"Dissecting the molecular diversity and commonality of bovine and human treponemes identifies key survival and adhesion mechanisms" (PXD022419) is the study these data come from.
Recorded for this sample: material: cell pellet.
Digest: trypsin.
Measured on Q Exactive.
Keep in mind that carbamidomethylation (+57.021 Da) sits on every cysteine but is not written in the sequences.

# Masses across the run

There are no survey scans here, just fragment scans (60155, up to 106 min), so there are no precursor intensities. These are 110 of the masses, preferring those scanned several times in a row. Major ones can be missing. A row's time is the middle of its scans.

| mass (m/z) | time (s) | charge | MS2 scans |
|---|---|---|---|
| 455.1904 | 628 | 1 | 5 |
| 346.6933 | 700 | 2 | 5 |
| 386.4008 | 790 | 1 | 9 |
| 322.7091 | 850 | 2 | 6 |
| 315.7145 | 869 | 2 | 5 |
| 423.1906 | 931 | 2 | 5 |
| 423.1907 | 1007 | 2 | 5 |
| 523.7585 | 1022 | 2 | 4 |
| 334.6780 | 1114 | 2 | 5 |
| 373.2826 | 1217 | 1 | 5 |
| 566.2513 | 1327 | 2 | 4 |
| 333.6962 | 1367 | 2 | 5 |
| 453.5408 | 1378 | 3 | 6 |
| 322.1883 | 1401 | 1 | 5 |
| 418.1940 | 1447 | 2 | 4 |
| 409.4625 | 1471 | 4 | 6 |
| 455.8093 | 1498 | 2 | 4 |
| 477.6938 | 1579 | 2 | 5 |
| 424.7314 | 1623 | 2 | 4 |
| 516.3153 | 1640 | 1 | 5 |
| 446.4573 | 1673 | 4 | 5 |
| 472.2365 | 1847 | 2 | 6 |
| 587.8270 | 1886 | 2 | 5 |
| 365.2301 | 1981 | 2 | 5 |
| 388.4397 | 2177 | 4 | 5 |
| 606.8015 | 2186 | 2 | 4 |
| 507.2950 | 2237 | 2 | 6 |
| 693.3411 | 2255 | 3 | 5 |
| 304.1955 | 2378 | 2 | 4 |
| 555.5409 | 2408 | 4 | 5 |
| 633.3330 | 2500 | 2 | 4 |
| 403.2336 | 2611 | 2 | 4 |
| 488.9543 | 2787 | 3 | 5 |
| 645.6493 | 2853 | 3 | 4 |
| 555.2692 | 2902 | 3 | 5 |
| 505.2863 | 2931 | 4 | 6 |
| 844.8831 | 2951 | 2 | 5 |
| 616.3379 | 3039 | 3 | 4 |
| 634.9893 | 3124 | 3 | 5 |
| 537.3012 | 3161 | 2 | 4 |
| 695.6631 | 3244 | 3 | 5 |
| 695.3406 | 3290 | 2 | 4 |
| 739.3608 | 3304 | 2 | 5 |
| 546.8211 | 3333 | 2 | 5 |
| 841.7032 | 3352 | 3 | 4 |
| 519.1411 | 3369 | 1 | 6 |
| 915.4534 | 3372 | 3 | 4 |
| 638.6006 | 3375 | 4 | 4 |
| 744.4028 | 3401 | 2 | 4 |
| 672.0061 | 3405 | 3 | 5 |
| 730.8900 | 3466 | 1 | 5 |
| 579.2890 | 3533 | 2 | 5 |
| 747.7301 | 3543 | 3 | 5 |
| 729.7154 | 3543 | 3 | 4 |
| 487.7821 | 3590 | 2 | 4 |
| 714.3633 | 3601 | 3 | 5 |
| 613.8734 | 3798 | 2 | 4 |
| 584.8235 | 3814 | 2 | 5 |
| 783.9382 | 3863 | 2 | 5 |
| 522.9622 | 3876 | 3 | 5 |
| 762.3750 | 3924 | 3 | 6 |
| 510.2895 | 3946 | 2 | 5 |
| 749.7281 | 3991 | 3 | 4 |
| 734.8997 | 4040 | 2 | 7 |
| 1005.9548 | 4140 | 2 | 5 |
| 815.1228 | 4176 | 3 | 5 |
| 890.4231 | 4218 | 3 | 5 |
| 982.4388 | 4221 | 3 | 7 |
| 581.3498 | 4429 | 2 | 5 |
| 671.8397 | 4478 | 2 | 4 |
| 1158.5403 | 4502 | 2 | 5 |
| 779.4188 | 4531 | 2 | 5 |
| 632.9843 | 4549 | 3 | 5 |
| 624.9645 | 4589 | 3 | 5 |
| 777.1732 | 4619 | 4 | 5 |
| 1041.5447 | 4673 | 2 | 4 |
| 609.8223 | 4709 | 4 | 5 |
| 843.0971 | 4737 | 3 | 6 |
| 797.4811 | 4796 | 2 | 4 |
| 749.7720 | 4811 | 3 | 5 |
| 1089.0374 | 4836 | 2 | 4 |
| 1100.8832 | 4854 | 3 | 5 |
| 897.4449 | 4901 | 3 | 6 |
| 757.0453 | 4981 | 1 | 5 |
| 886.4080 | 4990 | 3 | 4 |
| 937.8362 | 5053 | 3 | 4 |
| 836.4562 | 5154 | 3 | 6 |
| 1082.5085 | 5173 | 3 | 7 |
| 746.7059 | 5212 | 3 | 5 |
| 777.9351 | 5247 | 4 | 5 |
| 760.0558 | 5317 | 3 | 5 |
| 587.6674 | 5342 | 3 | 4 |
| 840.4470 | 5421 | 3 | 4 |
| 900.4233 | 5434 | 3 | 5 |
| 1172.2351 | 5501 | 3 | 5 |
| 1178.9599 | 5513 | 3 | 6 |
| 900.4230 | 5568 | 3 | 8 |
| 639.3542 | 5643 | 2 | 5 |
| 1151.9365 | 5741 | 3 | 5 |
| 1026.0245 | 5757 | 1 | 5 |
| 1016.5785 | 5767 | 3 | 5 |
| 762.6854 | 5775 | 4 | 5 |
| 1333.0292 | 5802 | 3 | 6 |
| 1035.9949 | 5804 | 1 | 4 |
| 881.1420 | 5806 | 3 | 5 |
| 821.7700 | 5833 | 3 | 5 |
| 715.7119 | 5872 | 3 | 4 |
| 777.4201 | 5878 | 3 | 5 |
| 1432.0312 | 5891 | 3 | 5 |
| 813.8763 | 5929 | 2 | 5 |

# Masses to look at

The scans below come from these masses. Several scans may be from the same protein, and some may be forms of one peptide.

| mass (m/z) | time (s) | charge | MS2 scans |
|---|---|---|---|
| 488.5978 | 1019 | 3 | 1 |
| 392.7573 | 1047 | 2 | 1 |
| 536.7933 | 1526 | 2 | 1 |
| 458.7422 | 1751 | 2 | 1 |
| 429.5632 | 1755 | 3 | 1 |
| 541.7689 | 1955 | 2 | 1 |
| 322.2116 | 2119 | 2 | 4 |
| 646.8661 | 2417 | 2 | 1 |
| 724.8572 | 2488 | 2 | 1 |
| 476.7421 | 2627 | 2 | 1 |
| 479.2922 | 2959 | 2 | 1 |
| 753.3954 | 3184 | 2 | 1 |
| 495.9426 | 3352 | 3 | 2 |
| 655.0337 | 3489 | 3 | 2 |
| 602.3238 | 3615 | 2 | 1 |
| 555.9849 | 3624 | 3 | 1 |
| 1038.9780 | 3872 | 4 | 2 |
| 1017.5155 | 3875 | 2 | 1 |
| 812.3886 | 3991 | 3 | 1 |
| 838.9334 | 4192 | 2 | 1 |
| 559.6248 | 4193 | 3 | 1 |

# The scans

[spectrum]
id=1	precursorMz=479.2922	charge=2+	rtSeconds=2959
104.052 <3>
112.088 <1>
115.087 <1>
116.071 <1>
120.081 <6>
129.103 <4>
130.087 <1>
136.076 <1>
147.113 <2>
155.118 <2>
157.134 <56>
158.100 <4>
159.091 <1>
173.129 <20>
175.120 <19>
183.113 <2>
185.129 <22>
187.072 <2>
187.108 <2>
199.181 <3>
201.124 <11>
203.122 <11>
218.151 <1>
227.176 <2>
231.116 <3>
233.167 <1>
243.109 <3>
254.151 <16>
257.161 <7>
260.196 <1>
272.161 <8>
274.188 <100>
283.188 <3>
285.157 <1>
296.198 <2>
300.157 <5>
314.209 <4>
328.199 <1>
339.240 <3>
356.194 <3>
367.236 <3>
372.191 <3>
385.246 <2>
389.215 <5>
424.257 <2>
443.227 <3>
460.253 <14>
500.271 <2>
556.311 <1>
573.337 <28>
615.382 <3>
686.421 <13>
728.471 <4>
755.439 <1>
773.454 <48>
Likeliest peptide: ALSLIADVR
Reliability: firm
Close rivals: none
Matched peaks: 112.088 Imm-R-17; 157.134 a2; 173.129 int(LS-28); 175.120 y1; 183.113 int(LS-18); 185.129 b2; 187.072 int(AD); 199.181 int(LI-28); 201.124 int(LS); 227.176 int(LI); 254.151 b3-18; 257.161 y2-17; 272.161 b3; 274.188 y2; 296.198 int(LSL-18); 300.157 int(IAD); 314.209 int(LSL); 367.236 b4-18; 372.191 y3-17; 385.246 b4; 389.215 y3; 443.227 y4-17; 460.253 y4; 556.311 y5-17; 573.337 y5; 686.421 y6; 755.439 y7-18; 773.454 y7

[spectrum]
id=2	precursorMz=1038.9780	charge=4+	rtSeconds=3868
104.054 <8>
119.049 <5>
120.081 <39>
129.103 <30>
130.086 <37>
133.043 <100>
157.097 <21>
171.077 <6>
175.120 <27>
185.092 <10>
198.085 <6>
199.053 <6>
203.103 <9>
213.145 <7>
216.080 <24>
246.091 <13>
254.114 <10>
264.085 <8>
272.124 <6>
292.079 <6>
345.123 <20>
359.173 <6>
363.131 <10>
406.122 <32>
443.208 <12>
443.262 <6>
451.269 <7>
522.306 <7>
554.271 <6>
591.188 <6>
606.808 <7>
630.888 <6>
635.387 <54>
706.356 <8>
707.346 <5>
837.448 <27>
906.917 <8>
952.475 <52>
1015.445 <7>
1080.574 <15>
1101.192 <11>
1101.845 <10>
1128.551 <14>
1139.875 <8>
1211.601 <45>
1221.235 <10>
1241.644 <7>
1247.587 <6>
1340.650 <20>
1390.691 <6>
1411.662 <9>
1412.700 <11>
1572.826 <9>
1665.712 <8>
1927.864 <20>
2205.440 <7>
Likeliest peptide: TTCMNMIGCLDRPTSGAIFVDGENTAEMKDSDLAYLR
Reliability: good
Close rivals: none
Matched peaks: 104.054 Imm-M; 120.081 Imm-F; 133.043 Imm-C(cam); 175.120 y1; 185.092 b2-18; 203.103 b2; 246.091 int(MN); 264.085 int(CM-28); 272.124 int(VDG); 292.079 int(CM); 345.123 b3-18; 359.173 int(NMI); 363.131 b3; 406.122 int(CMN); 451.269 y3; 522.306 y4; 591.188 b5-17; 635.387 y5; 706.356 y12^2; 837.448 y7; 906.917 y16^2; 952.475 y8; 1080.574 y9; 1101.192 y30^3; 1211.601 y10; 1340.650 y11; 1927.864 y17

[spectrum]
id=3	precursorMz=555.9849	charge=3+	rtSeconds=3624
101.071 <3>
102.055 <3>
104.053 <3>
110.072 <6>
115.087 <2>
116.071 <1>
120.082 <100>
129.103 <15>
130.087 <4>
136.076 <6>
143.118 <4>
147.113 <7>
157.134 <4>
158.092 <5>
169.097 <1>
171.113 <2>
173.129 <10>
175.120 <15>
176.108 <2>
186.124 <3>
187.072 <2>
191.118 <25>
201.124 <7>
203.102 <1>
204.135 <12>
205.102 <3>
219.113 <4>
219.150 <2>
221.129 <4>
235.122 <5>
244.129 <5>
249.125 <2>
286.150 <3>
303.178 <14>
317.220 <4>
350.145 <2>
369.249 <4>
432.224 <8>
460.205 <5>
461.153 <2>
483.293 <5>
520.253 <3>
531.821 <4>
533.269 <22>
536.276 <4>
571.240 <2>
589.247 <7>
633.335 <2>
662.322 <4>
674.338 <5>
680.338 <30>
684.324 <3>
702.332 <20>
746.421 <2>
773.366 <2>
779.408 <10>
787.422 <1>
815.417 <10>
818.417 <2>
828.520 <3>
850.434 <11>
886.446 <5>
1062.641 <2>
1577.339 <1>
Likeliest peptide: AFSLANPHDAVLLLGK
Reliability: good
Close rivals: none
Matched peaks: 110.072 Imm-H; 120.082 Imm-F; 129.103 y1-18; 130.087 y1-17; 147.113 y1; 186.124 y2-18; 191.118 a2; 204.135 y2; 219.113 b2; 317.220 y3; 350.145 int(PHD); 483.293 y9^2; 520.253 int(PHDAV); 531.821 y10^2; 633.335 int(PHDAVL); 828.520 y8; 1062.641 y10

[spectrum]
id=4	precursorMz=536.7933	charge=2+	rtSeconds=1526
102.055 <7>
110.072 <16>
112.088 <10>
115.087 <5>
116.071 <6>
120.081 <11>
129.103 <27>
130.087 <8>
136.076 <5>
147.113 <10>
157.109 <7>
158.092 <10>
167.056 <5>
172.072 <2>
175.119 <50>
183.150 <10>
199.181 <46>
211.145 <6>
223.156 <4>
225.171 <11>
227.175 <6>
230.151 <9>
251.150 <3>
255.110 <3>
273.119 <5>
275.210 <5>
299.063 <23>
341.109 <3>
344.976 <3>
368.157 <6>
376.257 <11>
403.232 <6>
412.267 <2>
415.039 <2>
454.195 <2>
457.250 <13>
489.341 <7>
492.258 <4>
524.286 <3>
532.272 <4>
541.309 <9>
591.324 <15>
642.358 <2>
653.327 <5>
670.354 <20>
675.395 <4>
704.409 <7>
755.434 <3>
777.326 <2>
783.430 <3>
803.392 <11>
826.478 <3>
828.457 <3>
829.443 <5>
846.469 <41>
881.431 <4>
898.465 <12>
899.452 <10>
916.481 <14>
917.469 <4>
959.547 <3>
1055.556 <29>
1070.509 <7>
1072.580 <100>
Likeliest peptide: RLAAEELDR
Reliability: firm
Close rivals: none
Matched peaks: 102.055 Imm-E; 112.088 Imm-R-17; 157.109 y1-18; 158.092 y1-17; 175.119 y1; 273.119 y2-17; 403.232 y3; 412.267 b4; 524.286 b5-17; 532.272 y4; 541.309 b5; 642.358 a6; 653.327 b6-17; 670.354 b6; 783.430 b7; 803.392 y7; 881.431 b8-17; 898.465 b8; 899.452 y8-17; 916.481 y8; 1072.580 p

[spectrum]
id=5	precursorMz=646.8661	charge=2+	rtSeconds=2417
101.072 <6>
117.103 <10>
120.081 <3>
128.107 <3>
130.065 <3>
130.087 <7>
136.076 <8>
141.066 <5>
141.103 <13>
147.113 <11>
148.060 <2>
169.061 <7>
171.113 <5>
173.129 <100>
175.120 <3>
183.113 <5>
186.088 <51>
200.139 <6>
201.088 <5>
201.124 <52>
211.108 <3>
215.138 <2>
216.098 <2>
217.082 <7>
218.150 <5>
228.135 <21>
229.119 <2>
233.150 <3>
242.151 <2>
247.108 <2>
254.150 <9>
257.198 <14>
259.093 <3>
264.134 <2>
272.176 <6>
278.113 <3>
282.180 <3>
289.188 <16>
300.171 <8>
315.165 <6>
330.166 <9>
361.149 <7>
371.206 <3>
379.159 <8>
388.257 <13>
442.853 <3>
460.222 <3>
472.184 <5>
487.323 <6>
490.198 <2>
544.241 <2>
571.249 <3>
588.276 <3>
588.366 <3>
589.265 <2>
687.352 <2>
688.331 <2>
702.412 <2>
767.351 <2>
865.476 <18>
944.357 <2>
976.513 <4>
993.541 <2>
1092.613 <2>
Likeliest peptide: SIVQYNTVVAAK
Reliability: firm
Close rivals: none
Matched peaks: 101.072 Imm-Q; 130.087 y1-17; 136.076 Imm-Y; 147.113 y1; 171.113 int(VA); 173.129 a2; 183.113 b2-18; 200.139 y2-18; 201.124 b2; 216.098 int(NT); 218.150 y2; 228.135 int(VQ); 242.151 int(VAA); 278.113 int(YN); 282.180 b3-18; 289.188 y3; 315.165 int(NTV); 361.149 int(YNT-18); 379.159 int(YNT); 388.257 y4; 487.323 y5; 588.366 y6; 687.352 b6-18; 688.331 b6-17; 702.412 y7; 865.476 y8; 976.513 y9-17; 993.541 y9; 1092.613 y10

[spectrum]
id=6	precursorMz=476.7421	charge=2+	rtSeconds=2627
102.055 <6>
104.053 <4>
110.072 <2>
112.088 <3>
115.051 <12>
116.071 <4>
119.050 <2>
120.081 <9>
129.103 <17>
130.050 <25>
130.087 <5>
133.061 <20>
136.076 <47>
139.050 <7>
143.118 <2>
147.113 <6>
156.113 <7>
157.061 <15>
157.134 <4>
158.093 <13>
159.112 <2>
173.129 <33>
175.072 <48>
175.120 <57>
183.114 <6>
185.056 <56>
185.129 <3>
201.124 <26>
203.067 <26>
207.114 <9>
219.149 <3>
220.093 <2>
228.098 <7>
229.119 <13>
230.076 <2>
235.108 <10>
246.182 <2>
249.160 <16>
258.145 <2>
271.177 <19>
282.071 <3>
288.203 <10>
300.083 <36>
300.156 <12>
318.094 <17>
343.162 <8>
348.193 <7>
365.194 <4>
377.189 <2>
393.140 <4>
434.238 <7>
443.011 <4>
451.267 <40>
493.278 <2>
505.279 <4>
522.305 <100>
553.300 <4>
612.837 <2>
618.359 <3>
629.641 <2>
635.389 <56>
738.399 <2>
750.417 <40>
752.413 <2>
Relative to scan 2, this peptide measures about 3200.41 Da lighter. Recurring here: scan 2's y1, y3, y4 and y5.
Likeliest peptide: DSDLAYLR
Reliability: firm
Close rivals: none
Matched peaks: 112.088 Imm-R-17; 136.076 Imm-Y; 157.134 int(LA-28); 158.093 y1-17; 175.072 a2; 175.120 y1; 185.056 b2-18; 185.129 int(LA); 201.124 int(DL-28); 203.067 b2; 207.114 int(AY-28); 229.119 int(DL); 235.108 int(AY); 271.177 y2-17; 288.203 y2; 300.083 b3-18; 300.156 int(DLA); 318.094 b3; 348.193 int(LAY); 434.238 y3-17; 451.267 y3; 505.279 y4-17; 522.305 y4; 618.359 y5-17; 635.389 y5; 750.417 y6

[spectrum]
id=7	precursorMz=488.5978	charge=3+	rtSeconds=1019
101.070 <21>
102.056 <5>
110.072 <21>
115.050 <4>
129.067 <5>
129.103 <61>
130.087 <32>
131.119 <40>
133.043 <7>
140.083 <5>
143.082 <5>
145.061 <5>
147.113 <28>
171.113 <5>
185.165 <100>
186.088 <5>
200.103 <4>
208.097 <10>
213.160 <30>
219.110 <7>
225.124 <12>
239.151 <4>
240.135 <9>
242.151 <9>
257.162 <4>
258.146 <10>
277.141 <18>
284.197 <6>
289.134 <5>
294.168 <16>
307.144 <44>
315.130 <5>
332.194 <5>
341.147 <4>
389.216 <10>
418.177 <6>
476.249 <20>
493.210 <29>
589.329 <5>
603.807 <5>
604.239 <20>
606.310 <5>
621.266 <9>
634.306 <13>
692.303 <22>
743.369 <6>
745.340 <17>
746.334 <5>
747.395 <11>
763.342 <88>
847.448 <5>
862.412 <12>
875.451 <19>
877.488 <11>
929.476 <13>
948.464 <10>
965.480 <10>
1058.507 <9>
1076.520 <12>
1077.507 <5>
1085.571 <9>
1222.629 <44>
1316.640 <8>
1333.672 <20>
Likeliest peptide: LQHRPNELSGGQK
Reliability: firm
Close rivals: none
Matched peaks: 101.070 Imm-Q; 102.056 Imm-E; 110.072 Imm-H; 129.103 y1-18; 130.087 y1-17; 147.113 y1; 225.124 b2-17; 242.151 b2; 257.162 y2-18; 258.146 y2-17; 332.194 y3; 341.147 int(PNE); 389.216 y4; 476.249 y5; 589.329 y6; 875.451 b7; 929.476 y9; 1085.571 y10; 1222.629 y11; 1333.672 y12-17
Further peaks fit a co-eluting peptide: IVAAQGECK, charge 2, m/z 488.25; its peaks: 213.160 b2; 284.197 b3; 307.144 y2; 493.210 y4; 621.266 y5; 692.303 y6; 763.342 y7; 862.412 y8

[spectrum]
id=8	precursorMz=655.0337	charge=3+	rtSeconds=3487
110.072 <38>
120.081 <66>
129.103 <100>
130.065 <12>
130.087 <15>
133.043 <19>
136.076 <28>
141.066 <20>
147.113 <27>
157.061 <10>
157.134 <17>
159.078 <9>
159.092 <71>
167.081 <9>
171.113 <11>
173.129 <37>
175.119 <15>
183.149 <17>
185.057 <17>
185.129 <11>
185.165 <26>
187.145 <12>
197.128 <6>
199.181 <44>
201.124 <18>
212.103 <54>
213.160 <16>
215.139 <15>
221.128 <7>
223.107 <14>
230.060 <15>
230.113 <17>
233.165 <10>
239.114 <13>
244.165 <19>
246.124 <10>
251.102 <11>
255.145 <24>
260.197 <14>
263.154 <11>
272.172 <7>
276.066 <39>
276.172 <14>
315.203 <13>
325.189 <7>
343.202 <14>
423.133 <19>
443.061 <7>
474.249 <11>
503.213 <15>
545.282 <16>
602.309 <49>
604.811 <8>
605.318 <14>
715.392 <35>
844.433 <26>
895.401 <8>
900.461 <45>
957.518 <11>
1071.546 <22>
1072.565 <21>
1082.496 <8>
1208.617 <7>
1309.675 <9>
Likeliest peptide: GTAIVIVTHNLEIGAMAPR
Reliability: firm
Close rivals: none
Matched peaks: 110.072 Imm-H; 141.066 b2-18; 159.078 b2; 175.119 y1; 212.103 b3-18; 230.113 b3; 255.145 y2-17; 272.172 y2; 315.203 a4; 325.189 b4-18; 343.202 b4; 474.249 y4; 545.282 y5; 602.309 y6; 604.811 y11^2; 715.392 y7; 844.433 y8; 957.518 y9; 1071.546 y10; 1208.617 y11; 1309.675 y12

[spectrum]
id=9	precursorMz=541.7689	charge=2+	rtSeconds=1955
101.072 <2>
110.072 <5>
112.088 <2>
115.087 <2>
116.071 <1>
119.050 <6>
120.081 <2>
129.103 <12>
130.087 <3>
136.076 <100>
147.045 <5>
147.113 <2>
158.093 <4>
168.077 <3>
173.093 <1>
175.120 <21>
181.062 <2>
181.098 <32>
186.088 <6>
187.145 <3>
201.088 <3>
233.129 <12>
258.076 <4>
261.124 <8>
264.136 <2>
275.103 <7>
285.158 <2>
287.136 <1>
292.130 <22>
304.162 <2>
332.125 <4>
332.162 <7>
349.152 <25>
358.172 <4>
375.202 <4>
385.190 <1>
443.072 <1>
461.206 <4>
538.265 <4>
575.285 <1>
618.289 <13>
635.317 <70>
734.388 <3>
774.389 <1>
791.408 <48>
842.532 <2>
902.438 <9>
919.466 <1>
Likeliest peptide: YQGVPYAER
Reliability: firm
Close rivals: none
Matched peaks: 101.072 Imm-Q; 112.088 Imm-R-17; 136.076 Imm-Y; 158.093 y1-17; 173.093 int(AE-28); 175.120 y1; 186.088 int(QG); 201.088 int(AE); 261.124 y4-17^2; 264.136 a2; 275.103 b2-17; 285.158 int(QGV); 287.136 y2-17; 292.130 b2; 304.162 y2; 332.125 b3-17; 332.162 int(PYA); 349.152 b3; 358.172 y3-17; 375.202 y3; 461.206 int(PYAE); 538.265 y4; 618.289 y5-17; 635.317 y5; 734.388 y6; 791.408 y7; 902.438 y8-17; 919.466 y8

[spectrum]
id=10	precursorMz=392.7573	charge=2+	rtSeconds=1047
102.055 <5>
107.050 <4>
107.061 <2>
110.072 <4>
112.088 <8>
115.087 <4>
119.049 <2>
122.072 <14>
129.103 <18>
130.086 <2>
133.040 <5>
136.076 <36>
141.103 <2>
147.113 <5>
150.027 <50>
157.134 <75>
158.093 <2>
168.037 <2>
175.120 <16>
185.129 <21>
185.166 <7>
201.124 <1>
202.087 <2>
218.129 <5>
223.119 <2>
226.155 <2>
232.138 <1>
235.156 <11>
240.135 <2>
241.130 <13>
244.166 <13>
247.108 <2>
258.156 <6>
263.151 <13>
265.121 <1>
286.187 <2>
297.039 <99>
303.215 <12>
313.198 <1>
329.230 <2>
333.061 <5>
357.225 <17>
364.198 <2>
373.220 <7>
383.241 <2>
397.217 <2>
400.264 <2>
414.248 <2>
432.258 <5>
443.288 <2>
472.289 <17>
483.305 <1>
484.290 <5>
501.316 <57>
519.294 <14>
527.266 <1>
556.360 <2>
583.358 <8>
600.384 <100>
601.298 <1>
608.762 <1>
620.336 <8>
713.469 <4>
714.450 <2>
Likeliest peptide: ALVTRPK
Reliability: firm
Close rivals: none
Matched peaks: 112.088 Imm-R-17; 129.103 y1-18; 130.086 y1-17; 147.113 y1; 157.134 a2; 185.129 b2; 226.155 y2-18; 244.166 y2; 357.225 int(VTR); 383.241 y3-17; 400.264 y3; 483.305 y4-18; 484.290 y4-17; 501.316 y4; 583.358 y5-17; 600.384 y5; 713.469 y6

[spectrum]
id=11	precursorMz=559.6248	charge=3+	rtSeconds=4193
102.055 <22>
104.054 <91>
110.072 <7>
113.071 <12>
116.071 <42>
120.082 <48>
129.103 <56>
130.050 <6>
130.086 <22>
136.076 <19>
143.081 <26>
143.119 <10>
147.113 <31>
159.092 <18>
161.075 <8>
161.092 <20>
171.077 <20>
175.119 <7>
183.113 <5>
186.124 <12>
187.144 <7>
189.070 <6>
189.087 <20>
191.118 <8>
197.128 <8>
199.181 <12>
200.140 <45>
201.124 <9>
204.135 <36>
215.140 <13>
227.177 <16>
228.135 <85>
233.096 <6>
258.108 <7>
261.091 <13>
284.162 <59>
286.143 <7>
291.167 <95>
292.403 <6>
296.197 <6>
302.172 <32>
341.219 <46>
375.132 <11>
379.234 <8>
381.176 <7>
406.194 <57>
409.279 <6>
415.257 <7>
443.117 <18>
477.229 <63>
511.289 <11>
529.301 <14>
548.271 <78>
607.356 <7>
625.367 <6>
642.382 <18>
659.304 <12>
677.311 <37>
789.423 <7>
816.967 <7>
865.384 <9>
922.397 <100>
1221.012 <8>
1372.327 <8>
Likeliest peptide: STLLNIIGGMEAADSGK
Reliability: firm
Close rivals: none
Matched peaks: 102.055 Imm-E; 104.054 Imm-M; 129.103 y1-18; 130.086 y1-17; 143.081 int(AA); 147.113 y1; 161.075 int(GM-28); 161.092 a2; 171.077 b2-18; 186.124 y2-18; 187.144 int(TL-28); 189.070 int(GM); 189.087 b2; 197.128 int(TL-18); 199.181 int(LL-28); 200.140 int(LN-28); 204.135 y2; 215.140 int(TL); 227.177 int(LL); 228.135 int(LN); 233.096 int(ME-28); 258.108 int(AAD); 261.091 int(ME); 284.162 b3-18; 291.167 y3; 302.172 b3; 341.219 int(LLN); 375.132 int(GGME); 406.194 y4; 415.257 b4; 477.229 y5; 511.289 b5-18; 529.301 b5; 548.271 y6; 642.382 b6; 659.304 y7-18; 677.311 y7; 865.384 y9; 922.397 y10

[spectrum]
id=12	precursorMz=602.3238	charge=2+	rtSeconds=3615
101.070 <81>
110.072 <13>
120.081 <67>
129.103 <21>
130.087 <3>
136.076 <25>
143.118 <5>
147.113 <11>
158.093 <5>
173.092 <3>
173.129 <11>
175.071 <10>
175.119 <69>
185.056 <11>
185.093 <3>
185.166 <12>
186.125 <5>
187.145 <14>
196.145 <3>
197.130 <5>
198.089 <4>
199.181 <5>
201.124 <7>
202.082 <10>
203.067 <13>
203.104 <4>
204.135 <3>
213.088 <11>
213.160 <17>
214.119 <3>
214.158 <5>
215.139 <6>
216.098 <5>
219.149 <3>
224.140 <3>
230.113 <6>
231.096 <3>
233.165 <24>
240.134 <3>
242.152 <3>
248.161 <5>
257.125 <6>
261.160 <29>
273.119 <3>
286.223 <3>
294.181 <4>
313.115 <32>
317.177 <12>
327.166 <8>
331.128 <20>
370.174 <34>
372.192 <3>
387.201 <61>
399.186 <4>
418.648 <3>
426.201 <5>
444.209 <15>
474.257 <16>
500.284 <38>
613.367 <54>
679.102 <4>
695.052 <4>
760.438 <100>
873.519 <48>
Likeliest peptide: DSQLFIIPDR
Reliability: firm
Close rivals: none
Matched peaks: 101.070 Imm-Q; 120.081 Imm-F; 158.093 y1-17; 175.071 a2; 175.119 y1; 185.056 b2-18; 185.093 int(PD-28); 198.089 int(SQ-18); 203.067 b2; 213.088 int(PD); 216.098 int(SQ); 233.165 int(LF-28); 242.152 int(QL); 261.160 int(LF); 273.119 y2-17; 313.115 b3-18; 331.128 b3; 370.174 y3-17; 387.201 y3; 426.201 b4-18; 444.209 b4; 500.284 y4; 613.367 y5; 760.438 y6; 873.519 y7

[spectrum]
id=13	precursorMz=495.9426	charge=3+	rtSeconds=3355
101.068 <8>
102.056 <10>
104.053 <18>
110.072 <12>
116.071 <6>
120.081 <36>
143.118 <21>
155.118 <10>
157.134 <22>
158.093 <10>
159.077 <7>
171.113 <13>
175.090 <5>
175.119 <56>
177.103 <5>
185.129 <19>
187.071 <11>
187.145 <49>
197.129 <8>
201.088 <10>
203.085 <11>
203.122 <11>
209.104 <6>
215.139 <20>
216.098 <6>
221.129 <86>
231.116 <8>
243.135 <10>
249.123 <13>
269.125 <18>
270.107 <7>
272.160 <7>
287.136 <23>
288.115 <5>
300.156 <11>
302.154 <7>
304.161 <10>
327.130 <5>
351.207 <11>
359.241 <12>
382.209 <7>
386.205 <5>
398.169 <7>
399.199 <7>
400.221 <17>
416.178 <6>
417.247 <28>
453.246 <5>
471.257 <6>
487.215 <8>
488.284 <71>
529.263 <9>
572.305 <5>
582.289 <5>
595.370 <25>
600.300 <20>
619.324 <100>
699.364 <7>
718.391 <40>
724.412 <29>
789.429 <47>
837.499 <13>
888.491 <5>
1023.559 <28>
Likeliest peptide: TFTLGEIEVHALR
Reliability: firm
Close rivals: none
Matched peaks: 102.056 Imm-E; 110.072 Imm-H; 120.081 Imm-F; 158.093 y1-17; 175.119 y1; 221.129 a2; 231.116 b2-18; 249.123 b2; 272.160 int(TLG); 300.156 int(LGE); 359.241 y3; 595.370 y5; 724.412 y6; 837.499 y7; 1023.559 y9
Further peaks fit a co-eluting peptide: IAESAGAVAVMALER, charge 3, m/z 496.60; its peaks: 185.129 b2; 304.161 y2; 417.247 y3; 488.284 y4; 529.263 b6; 600.300 b7; 619.324 y5; 699.364 b8; 718.391 y6; 789.429 y7

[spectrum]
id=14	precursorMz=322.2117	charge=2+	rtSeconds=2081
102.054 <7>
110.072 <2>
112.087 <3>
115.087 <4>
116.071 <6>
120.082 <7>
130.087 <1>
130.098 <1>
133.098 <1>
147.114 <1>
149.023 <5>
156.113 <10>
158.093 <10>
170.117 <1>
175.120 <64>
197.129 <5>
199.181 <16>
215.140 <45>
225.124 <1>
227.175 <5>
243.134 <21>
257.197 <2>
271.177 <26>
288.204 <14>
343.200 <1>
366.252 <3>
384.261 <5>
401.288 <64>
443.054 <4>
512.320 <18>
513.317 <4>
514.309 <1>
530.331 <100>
Likeliest peptide: unidentified

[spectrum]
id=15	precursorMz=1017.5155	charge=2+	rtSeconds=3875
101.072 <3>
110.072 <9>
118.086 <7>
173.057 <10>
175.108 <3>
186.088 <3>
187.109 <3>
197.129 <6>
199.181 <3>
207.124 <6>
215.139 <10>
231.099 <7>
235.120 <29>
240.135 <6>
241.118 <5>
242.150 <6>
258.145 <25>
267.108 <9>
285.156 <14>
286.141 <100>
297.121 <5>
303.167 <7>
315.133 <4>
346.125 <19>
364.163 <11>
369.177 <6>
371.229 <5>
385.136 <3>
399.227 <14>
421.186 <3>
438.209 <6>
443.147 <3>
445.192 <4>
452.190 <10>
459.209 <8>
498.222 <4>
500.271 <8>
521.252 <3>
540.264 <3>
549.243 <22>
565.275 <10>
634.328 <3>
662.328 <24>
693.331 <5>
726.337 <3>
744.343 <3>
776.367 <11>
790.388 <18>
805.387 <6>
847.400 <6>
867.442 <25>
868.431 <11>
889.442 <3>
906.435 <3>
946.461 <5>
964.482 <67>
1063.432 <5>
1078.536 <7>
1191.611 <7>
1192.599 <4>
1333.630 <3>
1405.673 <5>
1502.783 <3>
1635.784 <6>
Likeliest peptide: DGLITEDVLNPHEGQIQGV
Reliability: firm
Close rivals: none
Matched peaks: 101.072 Imm-Q; 110.072 Imm-H; 118.086 y1; 173.057 b2; 175.108 y2; 186.088 int(GQ); 197.129 int(IT-18); 207.124 int(PH-28); 215.139 int(IT); 231.099 int(TE); 235.120 int(PH); 242.150 int(QI); 258.145 a3; 267.108 int(HE); 285.156 y3-18; 286.141 b3; 297.121 int(EGQ-18); 303.167 y3; 315.133 int(EGQ); 346.125 int(TED); 364.163 int(PHE); 371.229 a4; 399.227 b4; 421.186 int(PHEG); 445.192 int(TEDV); 452.190 int(HEGQ); 459.209 int(ITED); 500.271 b5; 549.243 int(PHEGQ); 662.328 int(PHEGQI); 726.337 b7-18; 744.343 b7; 867.442 y8; 946.461 y9-18; 964.482 y9; 1078.536 y10; 1191.611 y11; 1635.784 y15

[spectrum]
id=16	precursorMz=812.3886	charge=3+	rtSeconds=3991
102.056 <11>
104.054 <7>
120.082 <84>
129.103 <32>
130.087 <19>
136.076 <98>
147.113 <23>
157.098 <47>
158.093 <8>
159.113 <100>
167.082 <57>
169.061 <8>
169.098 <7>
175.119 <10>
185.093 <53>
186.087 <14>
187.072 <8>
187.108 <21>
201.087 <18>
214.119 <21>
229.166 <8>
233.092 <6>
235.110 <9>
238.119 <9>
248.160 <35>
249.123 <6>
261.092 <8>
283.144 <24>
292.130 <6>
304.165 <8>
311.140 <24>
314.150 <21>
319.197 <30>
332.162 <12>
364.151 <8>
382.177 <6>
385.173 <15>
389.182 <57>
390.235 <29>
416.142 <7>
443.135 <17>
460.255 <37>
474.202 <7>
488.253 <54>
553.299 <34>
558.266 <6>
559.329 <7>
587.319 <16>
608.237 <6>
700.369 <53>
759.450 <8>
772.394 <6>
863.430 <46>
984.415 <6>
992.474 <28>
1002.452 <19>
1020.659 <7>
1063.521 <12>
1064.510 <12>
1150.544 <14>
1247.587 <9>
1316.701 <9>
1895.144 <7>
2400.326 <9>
Likeliest peptide: SVPSFGVVNADDPSAEYFYAATK
Reliability: firm
Close rivals: none
Matched peaks: 102.056 Imm-E; 120.082 Imm-F; 129.103 y1-18; 130.087 y1-17; 136.076 Imm-Y; 147.113 y1; 157.098 int(GV); 158.093 int(NA-28); 159.113 a2; 167.082 int(PS-18); 169.098 b2-18; 185.093 int(PS); 186.087 int(NA); 187.072 int(AD); 187.108 b2; 201.087 int(AE); 214.119 int(VN); 235.110 int(SF); 248.160 y2; 283.144 int(YF-28); 292.130 int(SFG); 304.165 int(FGV); 311.140 int(YF); 314.150 int(PSF-18); 319.197 y3; 332.162 int(PSF); 364.151 int(AEY); 382.177 int(FYA); 385.173 int(PSAE); 389.182 int(PSFG); 390.235 y4; 416.142 int(NADD); 474.202 int(YFY); 488.253 int(PSFGV); 553.299 y5; 587.319 int(PSFGVV); 700.369 y6; 863.430 y7; 992.474 y8; 1150.544 y10; 1247.587 y11

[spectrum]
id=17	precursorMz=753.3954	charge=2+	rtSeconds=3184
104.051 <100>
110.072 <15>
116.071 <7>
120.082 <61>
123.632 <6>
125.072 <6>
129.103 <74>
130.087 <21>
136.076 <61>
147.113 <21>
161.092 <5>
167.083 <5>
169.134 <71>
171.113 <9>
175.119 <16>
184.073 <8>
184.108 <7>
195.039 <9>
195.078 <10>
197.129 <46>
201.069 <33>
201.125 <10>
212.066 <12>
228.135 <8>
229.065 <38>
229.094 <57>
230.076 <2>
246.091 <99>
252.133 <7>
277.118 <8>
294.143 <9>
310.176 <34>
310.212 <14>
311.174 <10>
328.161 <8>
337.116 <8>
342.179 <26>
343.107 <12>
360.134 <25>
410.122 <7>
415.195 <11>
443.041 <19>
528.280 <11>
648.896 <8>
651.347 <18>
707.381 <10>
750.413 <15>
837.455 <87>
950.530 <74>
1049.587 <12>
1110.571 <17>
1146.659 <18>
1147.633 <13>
Likeliest peptide: MNNPVLSVNNLYK
Reliability: firm
Close rivals: none
Matched peaks: 104.051 Imm-M; 129.103 y1-18; 130.087 y1-17; 136.076 Imm-Y; 147.113 y1; 169.134 int(PV-28); 197.129 int(PV); 201.125 int(LS); 228.135 int(NL); 229.065 b2-17; 229.094 int(NN); 246.091 b2; 310.176 y2; 310.212 int(PVL); 311.174 int(NPV); 328.161 int(VNN); 342.179 int(NNL); 343.107 b3-17; 360.134 b3; 415.195 int(SVNN); 651.347 y5; 750.413 y6; 837.455 y7; 950.530 y8; 1049.587 y9; 1146.659 y10

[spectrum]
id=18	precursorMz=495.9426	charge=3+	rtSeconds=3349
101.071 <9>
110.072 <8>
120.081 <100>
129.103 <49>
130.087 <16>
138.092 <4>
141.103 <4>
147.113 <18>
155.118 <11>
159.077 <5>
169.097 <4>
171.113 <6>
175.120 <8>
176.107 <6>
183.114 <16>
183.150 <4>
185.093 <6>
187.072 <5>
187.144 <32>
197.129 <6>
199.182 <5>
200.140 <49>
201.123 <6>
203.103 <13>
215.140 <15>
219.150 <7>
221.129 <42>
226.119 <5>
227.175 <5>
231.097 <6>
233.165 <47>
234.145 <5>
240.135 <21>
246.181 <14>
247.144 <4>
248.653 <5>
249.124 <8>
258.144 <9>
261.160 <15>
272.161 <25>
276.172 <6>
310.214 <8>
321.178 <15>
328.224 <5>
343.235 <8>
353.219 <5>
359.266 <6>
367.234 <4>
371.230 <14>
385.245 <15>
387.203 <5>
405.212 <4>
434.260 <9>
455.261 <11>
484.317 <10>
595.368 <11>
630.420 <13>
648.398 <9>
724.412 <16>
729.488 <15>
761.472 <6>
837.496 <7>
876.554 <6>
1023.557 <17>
Same precursor as scan 13 and at about the same time. The peaks in common include that scan's b2, y1, y5, y6, y7 and y9.
Likeliest peptide: TFTLGEIEVHALR
Reliability: firm
Close rivals: none
Matched peaks: 110.072 Imm-H; 120.081 Imm-F; 175.120 y1; 221.129 a2; 248.653 y4^2; 249.124 b2; 272.161 int(TLG); 595.368 y5; 724.412 y6; 837.496 y7; 1023.557 y9
Further peaks fit a co-eluting peptide: IFVSAILVK, charge 2, m/z 495.33; its peaks: 147.113 y1; 246.181 y2; 261.160 b2; 359.266 y3; 630.420 y6; 729.488 y7; 876.554 y8

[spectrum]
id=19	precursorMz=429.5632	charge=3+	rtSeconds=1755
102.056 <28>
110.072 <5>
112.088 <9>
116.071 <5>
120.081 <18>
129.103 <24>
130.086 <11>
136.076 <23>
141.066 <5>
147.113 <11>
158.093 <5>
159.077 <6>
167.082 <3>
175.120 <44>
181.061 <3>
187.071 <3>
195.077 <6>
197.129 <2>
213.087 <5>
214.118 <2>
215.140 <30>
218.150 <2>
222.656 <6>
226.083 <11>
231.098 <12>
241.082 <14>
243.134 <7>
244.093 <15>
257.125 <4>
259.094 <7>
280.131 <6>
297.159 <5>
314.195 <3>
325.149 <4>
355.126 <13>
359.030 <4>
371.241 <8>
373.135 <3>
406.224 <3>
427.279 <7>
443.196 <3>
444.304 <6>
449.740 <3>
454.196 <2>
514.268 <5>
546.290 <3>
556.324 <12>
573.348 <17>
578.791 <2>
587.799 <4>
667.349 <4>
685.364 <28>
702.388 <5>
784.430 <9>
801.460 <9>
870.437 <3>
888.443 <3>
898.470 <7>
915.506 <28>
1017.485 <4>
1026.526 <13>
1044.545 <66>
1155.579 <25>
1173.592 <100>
Likeliest peptide: IEQGGVNISGGQK
Reliability: fair
Close rivals: none
Matched peaks: 102.056 Imm-E; 129.103 y1-18; 130.086 y1-17; 147.113 y1; 214.118 int(VN); 215.140 a2; 243.134 b2; 449.740 y10-18^2; 514.268 y11-17^2; 578.791 y12-17^2; 685.364 y7-18; 784.430 y8-18; 898.470 b9; 1026.526 y11-18; 1044.545 y11; 1155.579 y12-18; 1173.592 y12

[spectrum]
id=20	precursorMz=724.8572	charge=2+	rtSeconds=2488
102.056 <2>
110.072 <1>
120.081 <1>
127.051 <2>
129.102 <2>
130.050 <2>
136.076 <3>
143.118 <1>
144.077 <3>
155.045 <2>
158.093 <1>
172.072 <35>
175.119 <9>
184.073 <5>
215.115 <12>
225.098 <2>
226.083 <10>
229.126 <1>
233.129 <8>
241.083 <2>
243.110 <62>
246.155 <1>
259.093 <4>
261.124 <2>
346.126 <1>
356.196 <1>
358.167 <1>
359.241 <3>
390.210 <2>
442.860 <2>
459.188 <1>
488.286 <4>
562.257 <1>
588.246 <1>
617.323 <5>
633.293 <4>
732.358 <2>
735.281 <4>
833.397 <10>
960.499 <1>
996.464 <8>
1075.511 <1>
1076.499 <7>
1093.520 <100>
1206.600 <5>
Likeliest peptide: NGAIPYSEEEIAR
Reliability: firm
Close rivals: none
Matched peaks: 102.056 Imm-E; 136.076 Imm-Y; 144.077 a2; 155.045 b2-17; 158.093 y1-17; 172.072 b2; 175.119 y1; 215.115 a3; 225.098 b3-18; 226.083 b3-17; 229.126 y2-17; 233.129 int(PY-28); 241.083 int(EE-18); 243.110 b3; 246.155 y2; 259.093 int(EE); 261.124 int(PY); 346.126 int(SEE); 356.196 b4; 359.241 y3; 488.286 y4; 617.323 y5; 735.281 int(PYSEEE); 833.397 y7; 996.464 y8; 1075.511 y9-18; 1076.499 y9-17; 1093.520 y9; 1206.600 y10

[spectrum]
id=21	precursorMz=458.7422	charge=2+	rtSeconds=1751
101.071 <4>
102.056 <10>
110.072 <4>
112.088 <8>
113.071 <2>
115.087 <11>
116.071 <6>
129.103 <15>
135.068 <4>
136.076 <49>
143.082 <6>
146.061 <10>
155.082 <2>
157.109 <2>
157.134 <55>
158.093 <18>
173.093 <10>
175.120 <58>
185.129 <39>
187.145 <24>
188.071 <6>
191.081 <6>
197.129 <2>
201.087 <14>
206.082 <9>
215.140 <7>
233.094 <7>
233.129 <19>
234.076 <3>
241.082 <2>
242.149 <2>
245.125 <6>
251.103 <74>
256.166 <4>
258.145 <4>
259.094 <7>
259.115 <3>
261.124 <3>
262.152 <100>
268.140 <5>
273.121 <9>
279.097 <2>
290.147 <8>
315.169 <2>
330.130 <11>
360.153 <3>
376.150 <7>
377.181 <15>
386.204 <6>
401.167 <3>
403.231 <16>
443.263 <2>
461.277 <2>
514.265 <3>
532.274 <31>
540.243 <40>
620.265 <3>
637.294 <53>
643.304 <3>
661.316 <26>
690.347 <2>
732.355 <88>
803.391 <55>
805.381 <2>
Against scan 4, the neutral mass is about 156.10 Da lighter. Recurring here: scan 4's y1, y3, y4 and y7. Shifted by that mass: scan 4's b4 to 256.166 (b3 here).
Likeliest peptide: LAAEELDR
Reliability: firm
Close rivals: none
Matched peaks: 102.056 Imm-E; 112.088 Imm-R-17; 115.087 int(AA-28); 143.082 int(AA); 157.109 y1-18; 157.134 a2; 158.093 y1-17; 173.093 int(AE-28); 175.120 y1; 185.129 b2; 201.087 int(AE); 241.082 int(EE-18); 256.166 b3; 259.094 int(EE); 273.121 y2-17; 290.147 y2; 330.130 int(AEE); 386.204 y3-17; 401.167 int(AAEE); 403.231 y3; 514.265 y4-18; 532.274 y4; 643.304 y5-18; 661.316 y5; 732.355 y6; 803.391 y7
Further peaks fit a co-eluting peptide: DYPYDSR, charge 2, m/z 458.20; its peaks: 262.152 y2; 279.097 b2; 376.150 b3; 377.181 y3; 540.243 y4; 637.294 y5

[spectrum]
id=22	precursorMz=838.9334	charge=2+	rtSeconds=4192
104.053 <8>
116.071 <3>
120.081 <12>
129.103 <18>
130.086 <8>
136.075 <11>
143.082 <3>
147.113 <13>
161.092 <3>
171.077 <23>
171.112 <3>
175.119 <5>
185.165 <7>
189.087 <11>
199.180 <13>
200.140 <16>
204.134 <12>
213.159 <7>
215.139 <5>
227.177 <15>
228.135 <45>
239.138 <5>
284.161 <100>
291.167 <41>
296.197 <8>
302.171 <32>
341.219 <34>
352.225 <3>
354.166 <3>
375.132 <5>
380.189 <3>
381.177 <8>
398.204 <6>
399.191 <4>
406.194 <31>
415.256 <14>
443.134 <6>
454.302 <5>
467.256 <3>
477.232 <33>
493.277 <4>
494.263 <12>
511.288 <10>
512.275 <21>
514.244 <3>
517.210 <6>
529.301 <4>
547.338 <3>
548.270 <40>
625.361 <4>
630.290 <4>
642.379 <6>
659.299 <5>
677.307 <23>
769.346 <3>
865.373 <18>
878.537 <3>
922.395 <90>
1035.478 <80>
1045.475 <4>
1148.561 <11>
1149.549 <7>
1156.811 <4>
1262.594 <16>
Same neutral mass as scan 11, at another charge and at about the same time. Recurring here: scan 11's y2, y3, y4, y5, y6, y7, y9 and y10.
Likeliest peptide: STLLNIIGGMEAADSGK
Reliability: firm
Close rivals: none
Matched peaks: 104.053 Imm-M; 129.103 y1-18; 130.086 y1-17; 143.082 int(AA); 147.113 y1; 161.092 a2; 171.077 b2-18; 171.112 int(IG); 189.087 b2; 199.180 int(LL-28); 200.140 int(LN-28); 204.134 y2; 215.139 int(TL); 227.177 int(LL); 228.135 int(LN); 284.161 b3-18; 291.167 y3; 302.171 b3; 341.219 int(LLN); 375.132 int(GGME); 406.194 y4; 415.256 b4; 454.302 int(LLNI); 477.232 y5; 511.288 b5-18; 512.275 b5-17; 529.301 b5; 548.270 y6; 625.361 b6-17; 642.379 b6; 659.299 y7-18; 677.307 y7; 865.373 y9; 922.395 y10; 1035.478 y11; 1148.561 y12; 1262.594 y13

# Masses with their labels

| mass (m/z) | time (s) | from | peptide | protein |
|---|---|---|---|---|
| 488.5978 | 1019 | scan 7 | LQHRPNELSGGQK | ABC transporter ATP-binding protein (A0A0B7GUL2) |
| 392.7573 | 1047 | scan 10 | ALVTRPK | ABC transporter ATP-binding protein (A0A0B7GUL2) |
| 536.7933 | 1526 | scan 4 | RLAAEELDR | ABC transporter ATP-binding protein (A0A0B7GUL2) |
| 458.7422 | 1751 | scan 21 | LAAEELDR | ABC transporter ATP-binding protein (A0A0B7GUL2) |
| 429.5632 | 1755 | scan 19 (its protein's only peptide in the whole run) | IEQGGVNISGGQK (uncertain) | ABC transporter ATP-binding protein/permease (S5ZUQ6), if the peptide is right (rests on one peptide) |
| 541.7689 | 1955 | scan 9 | YQGVPYAER | ABC transporter ATP-binding protein (A0A0B7GUL2) |
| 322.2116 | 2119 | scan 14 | unlabelled | - |
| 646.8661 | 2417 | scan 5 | SIVQYNTVVAAK | Sporulation and cell division repeat protein (A0A0B7GXV9) |
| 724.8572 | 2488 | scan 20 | NGAIPYSEEEIAR | murE |
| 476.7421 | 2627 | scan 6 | DSDLAYLR | ABC transporter ATP-binding protein (A0A0B7GUL2) |
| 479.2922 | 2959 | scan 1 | ALSLIADVR | lolD |
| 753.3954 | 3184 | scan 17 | MNNPVLSVNNLYK | lolD |
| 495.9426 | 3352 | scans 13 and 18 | TFTLGEIEVHALR | ABC transporter ATP-binding protein (A0A0B7GUL2) |
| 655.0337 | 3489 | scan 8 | GTAIVIVTHNLEIGAMAPR | ABC transporter ATP-binding protein (A0A0B7GUL2) |
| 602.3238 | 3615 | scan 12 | DSQLFIIPDR | murE |
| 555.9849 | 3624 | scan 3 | AFSLANPHDAVLLLGK | murE |
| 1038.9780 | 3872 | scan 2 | TTCMNMIGCLDRPTSGAIFVDGENTAEMKDSDLAYLR | ABC transporter ATP-binding protein (A0A0B7GUL2) |
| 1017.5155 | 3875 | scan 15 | DGLITEDVLNPHEGQIQGV | ABC transporter ATP-binding protein (A0A0B7GUL2) |
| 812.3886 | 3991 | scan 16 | SVPSFGVVNADDPSAEYFYAATK | murE |
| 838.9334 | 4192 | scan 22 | STLLNIIGGMEAADSGK | lolD |
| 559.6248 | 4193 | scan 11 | STLLNIIGGMEAADSGK | lolD |

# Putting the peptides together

- Scans 1, 11, 17 and 22: 3 peptides of ABC transporter ATP-binding protein (lolD, A0A0B7GVN0, Treponema phagedenis). These scans cover residues 1-13, 49-65 and 126-134 of its 226 residues.
- Scans 2, 4, 6, 7, 8, 9, 10, 13, 15, 18 and 21: 10 peptides of ABC transporter ATP-binding protein (FUT82_12190, A0A0B7GUL2, Treponema phagedenis). These scans cover residues 12-24, 47-83, 112-120, 122-130, 137-149, 157-163, 193-211 and 217-235 of its 235 residues.
- Scans 3, 12, 16 and 20: 4 peptides of UDP-N-acetylmuramyl-tripeptide synthetase (murE, A0AAE6IR27, Treponema phagedenis). These scans cover residues 283-305, 499-508, 515-530 and 540-552 of its 564 residues.